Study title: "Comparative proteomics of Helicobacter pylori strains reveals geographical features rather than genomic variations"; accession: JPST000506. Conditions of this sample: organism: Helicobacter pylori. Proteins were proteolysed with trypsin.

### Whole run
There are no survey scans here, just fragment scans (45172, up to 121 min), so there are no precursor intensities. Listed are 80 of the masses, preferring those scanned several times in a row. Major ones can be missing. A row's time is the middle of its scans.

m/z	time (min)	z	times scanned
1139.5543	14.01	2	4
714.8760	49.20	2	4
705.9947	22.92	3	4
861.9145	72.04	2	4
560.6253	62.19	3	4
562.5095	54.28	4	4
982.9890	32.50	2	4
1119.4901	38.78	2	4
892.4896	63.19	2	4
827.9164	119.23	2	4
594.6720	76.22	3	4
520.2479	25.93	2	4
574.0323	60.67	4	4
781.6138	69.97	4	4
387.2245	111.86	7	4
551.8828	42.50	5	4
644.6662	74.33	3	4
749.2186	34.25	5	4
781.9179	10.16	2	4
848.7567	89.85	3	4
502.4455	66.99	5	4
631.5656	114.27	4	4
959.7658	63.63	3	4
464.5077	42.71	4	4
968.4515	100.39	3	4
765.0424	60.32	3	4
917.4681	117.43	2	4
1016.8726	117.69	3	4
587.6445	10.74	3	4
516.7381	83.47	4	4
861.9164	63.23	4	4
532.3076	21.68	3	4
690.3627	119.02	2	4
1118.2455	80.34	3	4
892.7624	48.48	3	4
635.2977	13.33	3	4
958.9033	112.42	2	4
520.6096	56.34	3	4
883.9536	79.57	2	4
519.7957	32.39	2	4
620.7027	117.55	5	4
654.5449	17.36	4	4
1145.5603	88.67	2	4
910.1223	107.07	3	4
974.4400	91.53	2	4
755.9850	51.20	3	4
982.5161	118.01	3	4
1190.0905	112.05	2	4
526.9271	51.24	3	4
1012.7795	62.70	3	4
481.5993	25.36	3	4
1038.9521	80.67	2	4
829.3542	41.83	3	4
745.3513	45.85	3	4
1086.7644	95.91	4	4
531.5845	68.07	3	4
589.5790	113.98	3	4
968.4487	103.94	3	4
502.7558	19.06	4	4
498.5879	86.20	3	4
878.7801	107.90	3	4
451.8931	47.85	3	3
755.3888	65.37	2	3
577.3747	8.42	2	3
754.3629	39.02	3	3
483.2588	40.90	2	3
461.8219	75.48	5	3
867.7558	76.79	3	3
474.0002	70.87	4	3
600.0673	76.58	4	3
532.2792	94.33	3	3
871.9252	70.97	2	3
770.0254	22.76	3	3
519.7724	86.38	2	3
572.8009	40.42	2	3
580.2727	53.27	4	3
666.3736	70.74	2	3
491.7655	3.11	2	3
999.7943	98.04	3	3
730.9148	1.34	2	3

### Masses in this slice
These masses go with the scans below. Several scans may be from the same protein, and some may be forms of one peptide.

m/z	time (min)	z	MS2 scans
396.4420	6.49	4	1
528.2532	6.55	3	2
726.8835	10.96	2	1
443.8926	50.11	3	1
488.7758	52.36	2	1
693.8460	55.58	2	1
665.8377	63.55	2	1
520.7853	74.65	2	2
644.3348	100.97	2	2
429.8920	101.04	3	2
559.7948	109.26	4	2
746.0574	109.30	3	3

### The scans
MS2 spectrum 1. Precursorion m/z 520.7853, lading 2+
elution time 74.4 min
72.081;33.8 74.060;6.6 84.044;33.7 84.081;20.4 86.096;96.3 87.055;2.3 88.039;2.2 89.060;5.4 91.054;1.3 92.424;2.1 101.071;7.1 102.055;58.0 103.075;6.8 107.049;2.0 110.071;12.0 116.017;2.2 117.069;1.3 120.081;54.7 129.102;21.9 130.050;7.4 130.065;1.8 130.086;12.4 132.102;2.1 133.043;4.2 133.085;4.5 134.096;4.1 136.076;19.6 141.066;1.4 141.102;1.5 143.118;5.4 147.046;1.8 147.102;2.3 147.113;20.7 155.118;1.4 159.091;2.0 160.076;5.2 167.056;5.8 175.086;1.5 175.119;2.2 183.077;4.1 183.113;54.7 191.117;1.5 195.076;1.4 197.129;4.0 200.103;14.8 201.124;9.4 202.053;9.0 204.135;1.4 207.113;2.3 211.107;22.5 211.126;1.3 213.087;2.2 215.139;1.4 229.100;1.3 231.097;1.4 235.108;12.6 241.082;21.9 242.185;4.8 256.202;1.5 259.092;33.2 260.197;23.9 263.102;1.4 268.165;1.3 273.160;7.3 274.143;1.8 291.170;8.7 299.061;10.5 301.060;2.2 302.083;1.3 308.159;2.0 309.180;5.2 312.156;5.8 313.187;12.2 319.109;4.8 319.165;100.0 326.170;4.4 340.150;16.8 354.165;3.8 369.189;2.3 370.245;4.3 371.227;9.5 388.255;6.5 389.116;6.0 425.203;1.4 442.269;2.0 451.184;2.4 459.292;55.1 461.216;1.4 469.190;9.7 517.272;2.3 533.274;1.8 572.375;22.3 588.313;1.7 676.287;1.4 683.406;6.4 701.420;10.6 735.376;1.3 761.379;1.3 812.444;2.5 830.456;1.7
Interpretation: [Gln->pyro-Glu]-QVEEIAQLK (confident)
Protein: Large ribosomal subunit protein uL11 (rplK, P66052)
Fragment matches:
- immonium L/I, 86.096
- immonium E, 102.055
- y4, 459.292
- a2, 183.113
- immonium V, 72.081
- a1, 84.044
- int EE, 259.092
- y2, 260.197
- b2, 211.107
- y5, 572.375
- y1-H2O, 129.102
- int EE-H2O, 241.082
- y1, 147.113
- immonium K-NH3, 84.081
- b3, 340.150
- int AQ, 200.103
- y1-NH3, 130.086
- int IAQ, 313.187
- y6, 701.420
- b4, 469.190
- y3-NH3, 371.227
- immonium Q, 101.071
- y3, 388.255
- y6-H2O, 683.406
- a3, 312.156
- y2-H2O, 242.185
- y3-H2O, 370.245
- y7-H2O, 812.444
- b4-H2O, 451.184
- y4-NH3, 442.269
- y7, 830.456
- int EE-CO, 231.097

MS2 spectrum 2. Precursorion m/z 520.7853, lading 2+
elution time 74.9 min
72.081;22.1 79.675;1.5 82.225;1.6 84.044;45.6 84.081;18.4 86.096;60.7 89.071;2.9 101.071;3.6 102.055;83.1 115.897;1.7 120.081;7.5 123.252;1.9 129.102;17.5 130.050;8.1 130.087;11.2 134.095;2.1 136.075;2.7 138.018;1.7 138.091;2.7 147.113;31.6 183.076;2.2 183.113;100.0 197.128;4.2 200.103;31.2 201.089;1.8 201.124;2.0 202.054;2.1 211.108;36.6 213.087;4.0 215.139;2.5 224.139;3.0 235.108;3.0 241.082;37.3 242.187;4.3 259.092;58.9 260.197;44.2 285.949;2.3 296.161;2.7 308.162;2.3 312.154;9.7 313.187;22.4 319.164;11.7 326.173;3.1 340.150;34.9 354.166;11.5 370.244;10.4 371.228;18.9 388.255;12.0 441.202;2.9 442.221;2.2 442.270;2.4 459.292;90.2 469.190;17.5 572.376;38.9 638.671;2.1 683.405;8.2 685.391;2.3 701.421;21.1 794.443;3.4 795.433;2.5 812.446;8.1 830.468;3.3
Same precursor as scan 1. The peaks in common include that scan's b4, y1, y2, y3, y4, y5, y6 and y7.
Interpretation: [Gln->pyro-Glu]-QVEEIAQLK (confident)
Protein: Large ribosomal subunit protein uL11 (rplK, P66052)
Fragment matches:
- a2, 183.113
- y4, 459.292
- immonium E, 102.055
- immonium L/I, 86.096
- int EE, 259.092
- a1, 84.044
- y2, 260.197
- y5, 572.376
- int EE-H2O, 241.082
- b2, 211.108
- b3, 340.150
- y1, 147.113
- int AQ, 200.103
- int IAQ, 313.187
- immonium V, 72.081
- y6, 701.421
- y3-NH3, 371.228
- immonium K-NH3, 84.081
- b4, 469.190
- y1-H2O, 129.102
- y3, 388.255
- y1-NH3, 130.087
- y3-H2O, 370.244
- a3, 312.154
- y6-H2O, 683.405
- y7-H2O, 812.446
- y2-H2O, 242.187
- immonium Q, 101.071
- y7, 830.468
- y4-NH3, 442.270

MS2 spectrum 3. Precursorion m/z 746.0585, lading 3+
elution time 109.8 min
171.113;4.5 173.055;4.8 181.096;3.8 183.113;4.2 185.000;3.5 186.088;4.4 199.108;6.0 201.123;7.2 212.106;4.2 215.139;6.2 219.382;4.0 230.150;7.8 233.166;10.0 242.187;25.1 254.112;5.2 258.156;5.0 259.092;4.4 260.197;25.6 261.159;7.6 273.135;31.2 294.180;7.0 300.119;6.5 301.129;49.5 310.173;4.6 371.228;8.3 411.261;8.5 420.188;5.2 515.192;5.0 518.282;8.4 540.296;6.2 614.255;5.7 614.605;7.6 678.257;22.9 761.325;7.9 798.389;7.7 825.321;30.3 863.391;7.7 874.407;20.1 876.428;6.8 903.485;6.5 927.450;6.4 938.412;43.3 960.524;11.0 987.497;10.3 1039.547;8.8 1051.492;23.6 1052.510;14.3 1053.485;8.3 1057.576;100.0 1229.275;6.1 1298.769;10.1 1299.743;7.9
Interpretation: HYETM[Oxidation]FILKPTLVEEEIK (confident)
Protein: Small ribosomal subunit protein bS6 (rpsF, P56013)
Fragment matches:
- y9, 1057.576
- b2, 301.129
- b7, 938.412
- a2, 273.135
- b6, 825.321
- y2, 260.197
- y2-H2O, 242.187
- b8, 1051.492
- b5, 678.257
- b7-CH4SO, 874.407
- y8, 960.524
- b8-CH4SO, 987.497
- int FI-CO, 233.166
- int PTLV, 411.261
- y4, 518.282
- y3-H2O, 371.228
- b6-CH4SO, 761.325
- int FI, 261.159
- int TL, 215.139
- int PT, 199.108
- b5-CH4SO, 614.255
- int PT-CO, 171.113
- int EE, 259.092
- int PT-H2O, 181.096

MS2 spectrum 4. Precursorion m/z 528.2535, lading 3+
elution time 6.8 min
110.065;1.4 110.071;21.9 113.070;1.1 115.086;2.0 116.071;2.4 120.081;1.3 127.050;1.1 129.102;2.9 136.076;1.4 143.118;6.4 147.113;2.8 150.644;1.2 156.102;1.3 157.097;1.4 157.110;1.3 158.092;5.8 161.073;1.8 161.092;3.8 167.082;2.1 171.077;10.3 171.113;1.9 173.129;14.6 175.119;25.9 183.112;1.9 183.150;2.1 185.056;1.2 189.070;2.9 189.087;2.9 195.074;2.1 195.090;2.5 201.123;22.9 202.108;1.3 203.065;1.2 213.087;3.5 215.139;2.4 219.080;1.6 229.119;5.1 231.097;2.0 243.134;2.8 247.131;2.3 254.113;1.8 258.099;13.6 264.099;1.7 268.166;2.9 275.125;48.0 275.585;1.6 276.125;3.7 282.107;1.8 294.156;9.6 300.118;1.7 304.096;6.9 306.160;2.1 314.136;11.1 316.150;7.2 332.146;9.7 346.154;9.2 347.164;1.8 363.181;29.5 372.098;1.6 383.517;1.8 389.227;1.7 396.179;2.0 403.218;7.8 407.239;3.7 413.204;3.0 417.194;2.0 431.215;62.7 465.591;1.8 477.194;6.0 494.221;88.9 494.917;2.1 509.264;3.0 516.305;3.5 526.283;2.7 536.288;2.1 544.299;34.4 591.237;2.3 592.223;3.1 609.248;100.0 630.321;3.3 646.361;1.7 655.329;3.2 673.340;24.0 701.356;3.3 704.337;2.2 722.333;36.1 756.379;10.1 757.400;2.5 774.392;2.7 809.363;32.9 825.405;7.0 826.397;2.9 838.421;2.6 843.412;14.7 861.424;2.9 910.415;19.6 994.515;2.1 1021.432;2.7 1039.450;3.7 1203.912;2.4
Interpretation: HHGVIETSLDMGMR (confident)
Protein: Small ribosomal subunit protein bS6 (rpsF, P56013)
Fragment matches:
- y5, 609.248
- y4, 494.221
- b4, 431.215
- b2, 275.125
- y6, 722.333
- b5, 544.299
- y7, 809.363
- y3, 363.181
- y1, 175.119
- b6, 673.340
- int SL, 201.123
- immonium H, 110.071
- y8, 910.415
- b8-H2O, 843.412
- int SL-CO, 173.129
- b3-H2O, 314.136
- int TS-H2O, 171.077
- b7-H2O, 756.379
- b3, 332.146
- int HGV, 294.156
- y3-NH3, 346.154
- a4, 403.218
- int SLD, 316.150
- int DMG, 304.096
- y4-NH3, 477.194
- y1-NH3, 158.092
- int LD, 229.119
- int TS-CO, 161.092
- int HGVI, 407.239
- y9, 1039.450
- a5, 516.305
- int ET-H2O, 213.087
- b6-H2O, 655.329
- y5-NH3, 592.223
- b4-H2O, 413.204
- b8, 861.424
- int TS, 189.087
- int GV-CO, 129.102
- int MG, 189.070
- int IE, 243.134
- b5-H2O, 526.283
- b7, 774.392
- int HG, 195.090
- int IE-CO, 215.139
- y5-H2O, 591.237
- a2, 247.131
- y2, 306.160
- y7-H2O++, 396.179
- int ET, 231.097
- int SL-H2O, 183.112
- int MG-CO, 161.073
- int GV, 157.097
- y1-H2O, 157.110

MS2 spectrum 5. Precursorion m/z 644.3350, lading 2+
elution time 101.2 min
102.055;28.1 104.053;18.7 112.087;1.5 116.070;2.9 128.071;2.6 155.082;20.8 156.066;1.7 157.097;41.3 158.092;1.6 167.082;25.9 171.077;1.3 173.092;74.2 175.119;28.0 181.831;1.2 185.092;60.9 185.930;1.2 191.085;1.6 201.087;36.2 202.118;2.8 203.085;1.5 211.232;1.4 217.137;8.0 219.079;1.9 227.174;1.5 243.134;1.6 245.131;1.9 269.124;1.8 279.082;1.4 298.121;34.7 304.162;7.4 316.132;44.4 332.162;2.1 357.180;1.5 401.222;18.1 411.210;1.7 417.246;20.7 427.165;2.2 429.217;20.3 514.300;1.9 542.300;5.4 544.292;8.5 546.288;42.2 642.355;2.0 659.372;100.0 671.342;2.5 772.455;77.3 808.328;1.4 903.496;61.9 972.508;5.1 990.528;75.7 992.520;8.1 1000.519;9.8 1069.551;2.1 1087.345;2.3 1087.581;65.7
Interpretation: AEPSMILELER (confident)
Protein: a variant or close relative of Small ribosomal subunit protein bS6 (rpsF, P56013)
Fragment matches:
- y5, 659.372
- y6, 772.455
- y8, 990.528
- a2, 173.092
- y9, 1087.581
- y7, 903.496
- int PS, 185.092
- int PSM, 316.132
- y4, 546.288
- int PS-CO, 157.097
- b2, 201.087
- int PSM-H2O, 298.121
- immonium E, 102.055
- y1, 175.119
- int PS-H2O, 167.082
- y3, 417.246
- int PSMI, 429.217
- immonium M, 104.053
- y9++, 544.292
- int MI-CO, 217.137
- y2, 304.162
- int PSMIL, 542.300
- int PSMILE, 671.342
- int SMI, 332.162
- int SM, 219.079
- int MI, 245.131
- y1-NH3, 158.092
- int LE, 243.134
- int SM-CO, 191.085
- immonium R-NH3, 112.087
- int IL, 227.174

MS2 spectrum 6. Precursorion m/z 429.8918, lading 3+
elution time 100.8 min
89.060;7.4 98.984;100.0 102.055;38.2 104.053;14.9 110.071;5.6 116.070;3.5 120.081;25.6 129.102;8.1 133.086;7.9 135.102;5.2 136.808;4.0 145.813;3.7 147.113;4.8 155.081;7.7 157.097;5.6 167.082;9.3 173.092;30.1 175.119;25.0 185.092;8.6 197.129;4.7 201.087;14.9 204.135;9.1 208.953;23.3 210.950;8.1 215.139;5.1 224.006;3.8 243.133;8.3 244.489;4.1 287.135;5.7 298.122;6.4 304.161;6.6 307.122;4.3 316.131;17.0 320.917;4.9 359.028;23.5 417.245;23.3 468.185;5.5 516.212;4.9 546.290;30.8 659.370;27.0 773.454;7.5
Same neutral mass as scan 5, at another charge and at about the same time. The peaks in common include scan 5's b2, y1, y2, y3, y4 and y5.
Interpretation: AEPSMILELER (confident)
Protein: a variant or close relative of Small ribosomal subunit protein bS6 (rpsF, P56013)
Fragment matches:
- immonium E, 102.055
- y4, 546.290
- a2, 173.092
- y5, 659.370
- y1, 175.119
- y3, 417.245
- int PSM, 316.131
- immonium M, 104.053
- b2, 201.087
- y2, 304.161
- int PSM-H2O, 298.122
- y2-NH3, 287.135
- b5, 516.212

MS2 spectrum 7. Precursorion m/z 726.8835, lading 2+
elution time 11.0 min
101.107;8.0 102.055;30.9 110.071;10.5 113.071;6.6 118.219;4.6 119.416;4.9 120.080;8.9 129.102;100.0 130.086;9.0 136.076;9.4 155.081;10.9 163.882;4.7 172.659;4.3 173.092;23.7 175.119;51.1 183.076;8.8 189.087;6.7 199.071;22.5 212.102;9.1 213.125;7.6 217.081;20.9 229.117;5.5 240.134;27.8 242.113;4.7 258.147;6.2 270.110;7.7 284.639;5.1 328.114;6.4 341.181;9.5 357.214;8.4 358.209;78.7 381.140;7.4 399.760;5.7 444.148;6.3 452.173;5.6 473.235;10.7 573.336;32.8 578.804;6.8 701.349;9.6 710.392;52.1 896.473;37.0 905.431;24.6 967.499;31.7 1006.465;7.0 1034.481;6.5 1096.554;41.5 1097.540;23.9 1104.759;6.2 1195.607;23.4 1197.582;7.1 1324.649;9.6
Interpretation: KEVEAWHALVDR (confident)
Protein: Small ribosomal subunit protein bS6 (rpsF, P56013)
Fragment matches:
- y6, 710.392
- y1, 175.119
- y9, 1096.554
- y7, 896.473
- y5, 573.336
- y8, 967.499
- immonium E, 102.055
- b2-H2O, 240.134
- y10, 1195.607
- immonium H, 110.071
- y11, 1324.649
- b3, 357.214
- a1, 101.107
- b2, 258.147
Apparently also in the isolation window: EASEEGFDLDPNK/2 at m/z 725.82, with y3 358.209, y4 473.235, y6 701.349, y8 905.431, y9 1034.481

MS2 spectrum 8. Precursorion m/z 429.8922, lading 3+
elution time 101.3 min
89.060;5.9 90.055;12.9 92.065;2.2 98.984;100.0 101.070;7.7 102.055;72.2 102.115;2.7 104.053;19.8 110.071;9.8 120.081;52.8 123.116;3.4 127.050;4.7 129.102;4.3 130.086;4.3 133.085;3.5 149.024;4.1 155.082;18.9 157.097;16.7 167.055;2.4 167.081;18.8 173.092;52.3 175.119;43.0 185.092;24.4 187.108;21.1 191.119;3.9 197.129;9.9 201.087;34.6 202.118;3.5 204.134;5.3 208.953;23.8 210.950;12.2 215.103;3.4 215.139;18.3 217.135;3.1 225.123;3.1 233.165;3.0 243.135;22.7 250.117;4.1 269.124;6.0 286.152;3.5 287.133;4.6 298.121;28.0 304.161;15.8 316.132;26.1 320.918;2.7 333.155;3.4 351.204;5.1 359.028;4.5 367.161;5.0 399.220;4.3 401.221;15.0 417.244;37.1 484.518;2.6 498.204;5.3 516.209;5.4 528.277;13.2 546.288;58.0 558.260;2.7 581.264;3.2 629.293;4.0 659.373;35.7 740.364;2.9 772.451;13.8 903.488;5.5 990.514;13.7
Same neutral mass as scan 5, at another charge and at about the same time. Shared peaks include that scan's y1, y2, y3, y4, y5, y6, y7 and y8.
Interpretation: AEPSMILELER (confident)
Protein: a variant or close relative of Small ribosomal subunit protein bS6 (rpsF, P56013)
Fragment matches:
- immonium E, 102.055
- y4, 546.288
- a2, 173.092
- y1, 175.119
- y3, 417.244
- y5, 659.373
- b2, 201.087
- int PSM-H2O, 298.121
- int PSM, 316.132
- immonium M, 104.053
- y2, 304.161
- y6, 772.451
- y8, 990.514
- y4-H2O, 528.277
- y7, 903.488
- b5, 516.209
- b5-H2O, 498.204
- b4-H2O, 367.161
- y2-NH3, 287.133
- b6, 629.293
- y2-H2O, 286.152

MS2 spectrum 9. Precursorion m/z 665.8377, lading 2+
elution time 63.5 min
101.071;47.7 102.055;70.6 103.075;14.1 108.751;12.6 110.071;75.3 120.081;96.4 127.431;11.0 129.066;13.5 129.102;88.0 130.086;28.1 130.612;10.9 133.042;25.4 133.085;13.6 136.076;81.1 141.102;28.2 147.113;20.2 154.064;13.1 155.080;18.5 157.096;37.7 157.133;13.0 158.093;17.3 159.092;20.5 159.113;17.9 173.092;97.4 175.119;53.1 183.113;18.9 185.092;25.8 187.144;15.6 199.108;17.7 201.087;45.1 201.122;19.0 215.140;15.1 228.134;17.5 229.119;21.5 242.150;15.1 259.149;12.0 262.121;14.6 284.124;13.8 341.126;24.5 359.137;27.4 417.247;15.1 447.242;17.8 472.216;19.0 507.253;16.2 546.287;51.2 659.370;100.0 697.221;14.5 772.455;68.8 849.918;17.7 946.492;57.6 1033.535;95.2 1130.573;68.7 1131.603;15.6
Interpretation: AEPSM[Carbamidomethyl]IVELER (leaning)
Protein: Small ribosomal subunit protein bS6 (rpsF, P56013), if the peptide is right
Fragment matches:
- a2, 173.092
- y8, 1033.535
- immonium E, 102.055
- y7, 946.492
- y1, 175.119
- y4, 546.287
- b2, 201.087
- y1-NH3, 158.093
- y3, 417.247

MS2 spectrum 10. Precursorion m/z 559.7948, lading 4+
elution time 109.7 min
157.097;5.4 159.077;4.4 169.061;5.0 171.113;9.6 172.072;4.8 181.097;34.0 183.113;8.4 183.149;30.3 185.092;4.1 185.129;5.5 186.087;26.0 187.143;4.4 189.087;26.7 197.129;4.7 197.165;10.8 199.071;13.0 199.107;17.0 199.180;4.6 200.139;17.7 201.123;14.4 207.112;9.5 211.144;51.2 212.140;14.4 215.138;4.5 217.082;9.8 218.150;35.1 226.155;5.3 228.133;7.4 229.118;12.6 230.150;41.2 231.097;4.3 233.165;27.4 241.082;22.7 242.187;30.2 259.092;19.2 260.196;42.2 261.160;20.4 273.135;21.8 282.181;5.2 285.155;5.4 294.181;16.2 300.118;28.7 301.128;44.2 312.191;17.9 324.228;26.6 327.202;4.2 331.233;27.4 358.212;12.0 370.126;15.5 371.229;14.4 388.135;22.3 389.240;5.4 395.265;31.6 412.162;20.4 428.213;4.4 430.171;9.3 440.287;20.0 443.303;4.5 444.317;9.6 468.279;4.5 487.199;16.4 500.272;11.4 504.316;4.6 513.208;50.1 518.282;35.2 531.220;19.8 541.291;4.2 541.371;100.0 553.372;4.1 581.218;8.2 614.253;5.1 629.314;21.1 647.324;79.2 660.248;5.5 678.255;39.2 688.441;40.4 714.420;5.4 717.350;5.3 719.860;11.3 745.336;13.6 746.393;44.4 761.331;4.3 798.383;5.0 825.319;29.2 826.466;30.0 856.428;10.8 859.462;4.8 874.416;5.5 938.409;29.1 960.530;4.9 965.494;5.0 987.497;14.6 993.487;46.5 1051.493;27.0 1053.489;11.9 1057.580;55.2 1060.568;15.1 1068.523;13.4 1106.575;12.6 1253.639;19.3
Same neutral mass as scan 3, at another charge and at about the same time. Recurring here: that scan's b5, b6, b7, b8, y2, y4, y8 and y9.
Interpretation: HYETM[Oxidation]FILKPTLVEEEIK (confident)
Protein: Small ribosomal subunit protein bS6 (rpsF, P56013)
Fragment matches:
- y5, 647.324
- y9, 1057.580
- b4-H2O, 513.208
- y6, 746.393
- b2, 301.128
- y2, 260.196
- b5, 678.255
- y4, 518.282
- y2-H2O, 242.187
- b6, 825.319
- b7, 938.409
- b8, 1051.493
- int EEE, 388.135
- a2, 273.135
- y5-H2O, 629.314
- b3-H2O, 412.162
- int LKPT, 440.287
- b4, 531.220
- int PTL, 312.191
- int PTL-H2O, 294.181
- int EEE-H2O, 370.126
- b8-CH4SO, 987.497
- y3-H2O, 371.229
- y4-H2O, 500.272
- b3, 430.171
- b5-H2O, 660.248
- y3, 389.240
- b5-CH4SO, 614.253
- y8, 960.530
- int KPT, 327.202

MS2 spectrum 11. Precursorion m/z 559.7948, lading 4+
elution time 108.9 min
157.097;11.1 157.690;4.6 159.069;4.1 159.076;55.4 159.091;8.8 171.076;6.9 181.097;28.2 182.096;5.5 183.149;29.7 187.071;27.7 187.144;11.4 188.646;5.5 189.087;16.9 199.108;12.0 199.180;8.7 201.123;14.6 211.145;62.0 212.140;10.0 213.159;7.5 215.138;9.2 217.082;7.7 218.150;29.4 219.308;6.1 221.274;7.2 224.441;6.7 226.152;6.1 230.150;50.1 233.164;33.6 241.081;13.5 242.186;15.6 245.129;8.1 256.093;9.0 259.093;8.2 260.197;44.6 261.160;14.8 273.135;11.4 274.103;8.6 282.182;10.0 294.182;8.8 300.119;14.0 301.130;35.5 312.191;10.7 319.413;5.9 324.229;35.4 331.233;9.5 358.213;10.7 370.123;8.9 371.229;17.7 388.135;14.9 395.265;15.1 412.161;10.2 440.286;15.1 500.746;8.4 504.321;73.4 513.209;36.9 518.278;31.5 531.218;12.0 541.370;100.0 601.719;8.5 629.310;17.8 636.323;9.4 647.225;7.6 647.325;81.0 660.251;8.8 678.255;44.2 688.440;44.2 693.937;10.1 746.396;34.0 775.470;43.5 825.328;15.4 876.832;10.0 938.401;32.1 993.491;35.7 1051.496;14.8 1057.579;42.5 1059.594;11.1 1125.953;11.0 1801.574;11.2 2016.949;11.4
The same precursor as scan 10. Shared peaks include that scan's b6, b7, b8, y2, y4, y5, y6 and y9.
Interpretation: HYETM[Oxidation]FILKPTLVEEEIK (confident)
Protein: Small ribosomal subunit protein bS6 (rpsF, P56013)
Fragment matches:
- y5, 647.325
- y2, 260.197
- b5, 678.255
- y9, 1057.579
- b4-H2O, 513.209
- b2, 301.130
- y6, 746.396
- b7, 938.401
- y4, 518.278
- y5-H2O, 629.310
- y3-H2O, 371.229
- y2-H2O, 242.186
- b6, 825.328
- int LKPT, 440.286
- int EEE, 388.135
- b8, 1051.496
- b4, 531.218
- a2, 273.135
- int PTL, 312.191
- b3-H2O, 412.161
- int EEE-H2O, 370.123
- int PTL-H2O, 294.182
- b5-H2O, 660.251

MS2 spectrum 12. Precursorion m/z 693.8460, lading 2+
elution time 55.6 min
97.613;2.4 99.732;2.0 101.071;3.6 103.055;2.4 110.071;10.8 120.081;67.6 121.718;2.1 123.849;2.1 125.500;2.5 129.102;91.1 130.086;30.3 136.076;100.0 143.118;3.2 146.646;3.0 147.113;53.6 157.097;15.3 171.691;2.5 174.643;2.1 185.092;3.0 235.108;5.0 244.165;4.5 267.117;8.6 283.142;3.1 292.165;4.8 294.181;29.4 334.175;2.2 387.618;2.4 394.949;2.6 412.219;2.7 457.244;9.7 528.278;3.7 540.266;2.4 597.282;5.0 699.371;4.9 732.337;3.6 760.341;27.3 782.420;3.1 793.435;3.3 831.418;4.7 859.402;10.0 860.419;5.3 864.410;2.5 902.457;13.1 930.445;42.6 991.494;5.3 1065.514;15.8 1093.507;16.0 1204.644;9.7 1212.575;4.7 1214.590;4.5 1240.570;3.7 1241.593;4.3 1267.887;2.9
Interpretation: [Carbamidomethyl]-RGYYYVAYFK (doubtful)
Protein: Small ribosomal subunit protein bS6 (rpsF, P56013), if the peptide is right
Fragment matches:
- immonium Y, 136.076
- y1-H2O, 129.102
- immonium F, 120.081
- y1, 147.113
- b7, 930.445
- y1-NH3, 130.086
- y2, 294.181
- b5, 760.341
- b8, 1093.507
- a8, 1065.514
- b6, 859.402
- y3, 457.244
- int AY, 235.108
- b4, 597.282
- a9, 1212.575
- a6, 831.418
- y4, 528.278
- b9, 1240.570
- int YVA, 334.175

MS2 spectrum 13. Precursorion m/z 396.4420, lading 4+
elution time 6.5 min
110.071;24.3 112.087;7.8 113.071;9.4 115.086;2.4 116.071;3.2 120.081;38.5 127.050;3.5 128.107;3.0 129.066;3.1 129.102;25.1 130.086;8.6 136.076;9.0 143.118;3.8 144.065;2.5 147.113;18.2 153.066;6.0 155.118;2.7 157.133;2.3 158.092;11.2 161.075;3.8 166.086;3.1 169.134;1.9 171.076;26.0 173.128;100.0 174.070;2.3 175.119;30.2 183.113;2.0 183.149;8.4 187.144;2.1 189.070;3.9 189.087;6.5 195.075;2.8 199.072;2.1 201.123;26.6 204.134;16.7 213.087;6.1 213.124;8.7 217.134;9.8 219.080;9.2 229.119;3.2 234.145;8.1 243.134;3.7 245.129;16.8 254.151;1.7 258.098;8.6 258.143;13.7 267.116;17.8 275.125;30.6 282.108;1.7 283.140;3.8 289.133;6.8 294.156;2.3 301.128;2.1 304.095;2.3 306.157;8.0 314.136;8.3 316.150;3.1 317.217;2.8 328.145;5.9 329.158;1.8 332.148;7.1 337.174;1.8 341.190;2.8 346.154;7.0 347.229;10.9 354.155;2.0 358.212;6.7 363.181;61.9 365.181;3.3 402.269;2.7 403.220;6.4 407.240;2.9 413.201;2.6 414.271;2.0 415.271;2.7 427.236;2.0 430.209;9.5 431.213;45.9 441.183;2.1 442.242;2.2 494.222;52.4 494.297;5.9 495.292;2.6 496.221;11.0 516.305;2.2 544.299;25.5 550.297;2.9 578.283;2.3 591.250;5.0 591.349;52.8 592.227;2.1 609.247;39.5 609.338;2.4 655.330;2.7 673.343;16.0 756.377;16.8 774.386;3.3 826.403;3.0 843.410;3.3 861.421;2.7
Same neutral mass as scan 4, in a different charge state and at about the same time. Shared peaks include that scan's b6, b7, b8, y1, y2, y3, y4 and y5.
Interpretation: HHGVIETSLDMGMR (confident)
Protein: Small ribosomal subunit protein bS6 (rpsF, P56013)
Fragment matches:
- y3, 363.181
- y4, 494.222
- b4, 431.213
- y5, 609.247
- b2, 275.125
- y1, 175.119
- b5, 544.299
- immonium H, 110.071
- b7-H2O, 756.377
- b6, 673.343
- y1-NH3, 158.092
- b3-H2O, 314.136
- y2, 306.157
- immonium R-NH3, 112.087
- b3, 332.148
- y3-NH3, 346.154
- y2-NH3, 289.133
- a4, 403.220
- b7, 774.386
- b8-H2O, 843.410
- int SLD, 316.150
- int HGVI, 407.240
- b8, 861.421
- b6-H2O, 655.330
- b4-H2O, 413.201
- int DMG, 304.095
- int HGV, 294.156
- a5, 516.305
- y5-NH3, 592.227
- b6++, 337.174

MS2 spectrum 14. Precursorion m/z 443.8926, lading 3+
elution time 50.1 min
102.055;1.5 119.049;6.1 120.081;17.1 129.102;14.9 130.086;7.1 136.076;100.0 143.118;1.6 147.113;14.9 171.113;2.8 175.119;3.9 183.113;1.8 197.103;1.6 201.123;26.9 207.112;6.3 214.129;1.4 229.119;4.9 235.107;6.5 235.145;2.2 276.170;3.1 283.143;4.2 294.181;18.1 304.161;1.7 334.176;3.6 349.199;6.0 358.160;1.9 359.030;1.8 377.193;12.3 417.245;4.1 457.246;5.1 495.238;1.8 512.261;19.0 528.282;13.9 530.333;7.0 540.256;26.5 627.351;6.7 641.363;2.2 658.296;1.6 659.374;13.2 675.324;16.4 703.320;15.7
Interpretation: RGYYYVAYFK (confident)
Protein: Small ribosomal subunit protein bS6 (rpsF, P56013)
Fragment matches:
- immonium Y, 136.076
- b4, 540.256
- a4, 512.261
- y2, 294.181
- immonium F, 120.081
- a5, 675.324
- b5, 703.320
- y1-H2O, 129.102
- y1, 147.113
- y4, 528.282
- b3, 377.193
- y1-NH3, 130.086
- y5, 627.351
- int AY, 235.107
- int AY-CO, 207.112
- a3, 349.199
- y3, 457.246
- int YVA, 334.176
- y2-H2O, 276.170
- int VA, 171.113
- b2-NH3, 197.103
- int VA-CO, 143.118
- b2, 214.129

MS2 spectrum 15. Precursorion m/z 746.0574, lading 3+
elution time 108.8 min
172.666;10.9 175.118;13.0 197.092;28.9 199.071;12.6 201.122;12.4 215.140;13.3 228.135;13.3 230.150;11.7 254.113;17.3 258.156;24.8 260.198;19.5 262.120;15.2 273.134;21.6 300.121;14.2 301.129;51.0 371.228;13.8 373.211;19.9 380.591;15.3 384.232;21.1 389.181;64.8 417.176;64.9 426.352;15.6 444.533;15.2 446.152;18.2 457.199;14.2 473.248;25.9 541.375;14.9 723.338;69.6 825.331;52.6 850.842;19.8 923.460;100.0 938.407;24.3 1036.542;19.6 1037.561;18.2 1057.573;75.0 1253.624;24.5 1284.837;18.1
Same neutral mass as scan 10, in a different charge state. The peaks in common include that scan's b2, b6, b7, y2 and y9.
Interpretation: HYETM[Oxidation]FILKPTLVEEEIK (fairly confident)
Protein: Small ribosomal subunit protein bS6 (rpsF, P56013)
Fragment matches:
- y9, 1057.573
- b6, 825.331
- b2, 301.129
- b7, 938.407
- a2, 273.134
- b17-H2O++, 1036.542
- y2, 260.198
- y3-H2O, 371.228

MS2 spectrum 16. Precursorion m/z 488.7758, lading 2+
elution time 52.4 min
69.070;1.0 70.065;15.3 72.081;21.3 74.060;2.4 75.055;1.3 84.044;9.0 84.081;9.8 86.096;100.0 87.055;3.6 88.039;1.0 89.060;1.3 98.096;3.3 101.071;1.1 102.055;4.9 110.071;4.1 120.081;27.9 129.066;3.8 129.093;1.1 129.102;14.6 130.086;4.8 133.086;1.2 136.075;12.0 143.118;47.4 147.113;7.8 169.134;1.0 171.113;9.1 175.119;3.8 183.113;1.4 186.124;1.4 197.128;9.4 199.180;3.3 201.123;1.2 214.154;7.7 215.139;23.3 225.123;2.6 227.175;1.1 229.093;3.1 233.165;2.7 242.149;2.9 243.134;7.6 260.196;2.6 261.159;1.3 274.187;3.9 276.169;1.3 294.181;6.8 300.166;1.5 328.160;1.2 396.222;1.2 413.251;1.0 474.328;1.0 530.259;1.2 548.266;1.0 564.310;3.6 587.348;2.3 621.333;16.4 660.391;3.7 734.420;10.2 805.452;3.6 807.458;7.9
Interpretation: ELLGGNVFK (leaning)
Protein: Flagellar hook-associated protein 1 (BB406_07590, A0AAE5NZC0), if the peptide is right
Fragment matches:
- immonium L/I, 86.096
- int LG-CO, 143.118
- immonium F, 120.081
- a2, 215.139
- immonium V, 72.081
- y6, 621.333
- y1-H2O, 129.102
- y7, 734.420
- immonium K-NH3, 84.081
- int LG, 171.113
- immonium E-H2O, 84.044
- y1, 147.113
- b2, 243.134
- y2, 294.181
- a1, 102.055
- y1-NH3, 130.086
- immonium N, 87.055
- y5, 564.310
- int LL-CO, 199.180
- int GGN, 229.093
- b2-H2O, 225.123
- y2-H2O, 276.169
- int GGNV, 328.160
- int LL, 227.175

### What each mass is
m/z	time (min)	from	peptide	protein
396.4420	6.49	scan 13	HHGVIETSLDMGMR	rpsF
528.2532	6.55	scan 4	HHGVIETSLDMGMR	rpsF
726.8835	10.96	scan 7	KEVEAWHALVDR	rpsF
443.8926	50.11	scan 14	RGYYYVAYFK	rpsF
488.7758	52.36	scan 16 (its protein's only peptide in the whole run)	ELLGGNVFK (uncertain)	Flagellar hook-associated protein 1 (A0AAE5NZC0), if the peptide is right (rests on one peptide)
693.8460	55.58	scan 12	[Carbamidomethyl]-RGYYYVAYFK (only a guess)	rpsF, if the peptide is right
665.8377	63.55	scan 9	AEPSM[Carbamidomethyl]IVELER (uncertain)	rpsF, if the peptide is right
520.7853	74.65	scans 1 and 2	[Gln->pyro-Glu]-QVEEIAQLK	rplK
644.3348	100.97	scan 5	AEPSMILELER	a variant or close relative of rpsF
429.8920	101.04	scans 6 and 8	AEPSMILELER	a variant or close relative of rpsF
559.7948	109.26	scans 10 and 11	HYETM[Oxidation]FILKPTLVEEEIK	rpsF
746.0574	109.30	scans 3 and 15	HYETM[Oxidation]FILKPTLVEEEIK	rpsF

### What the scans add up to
- Scans 3, 4, 5, 6, 7, 8, 10, 11, 13, 14 and 15: 5 peptides of Small ribosomal subunit protein bS6 (rpsF, P56013) or of its close relatives. Scans 9 and 12 may belong here too.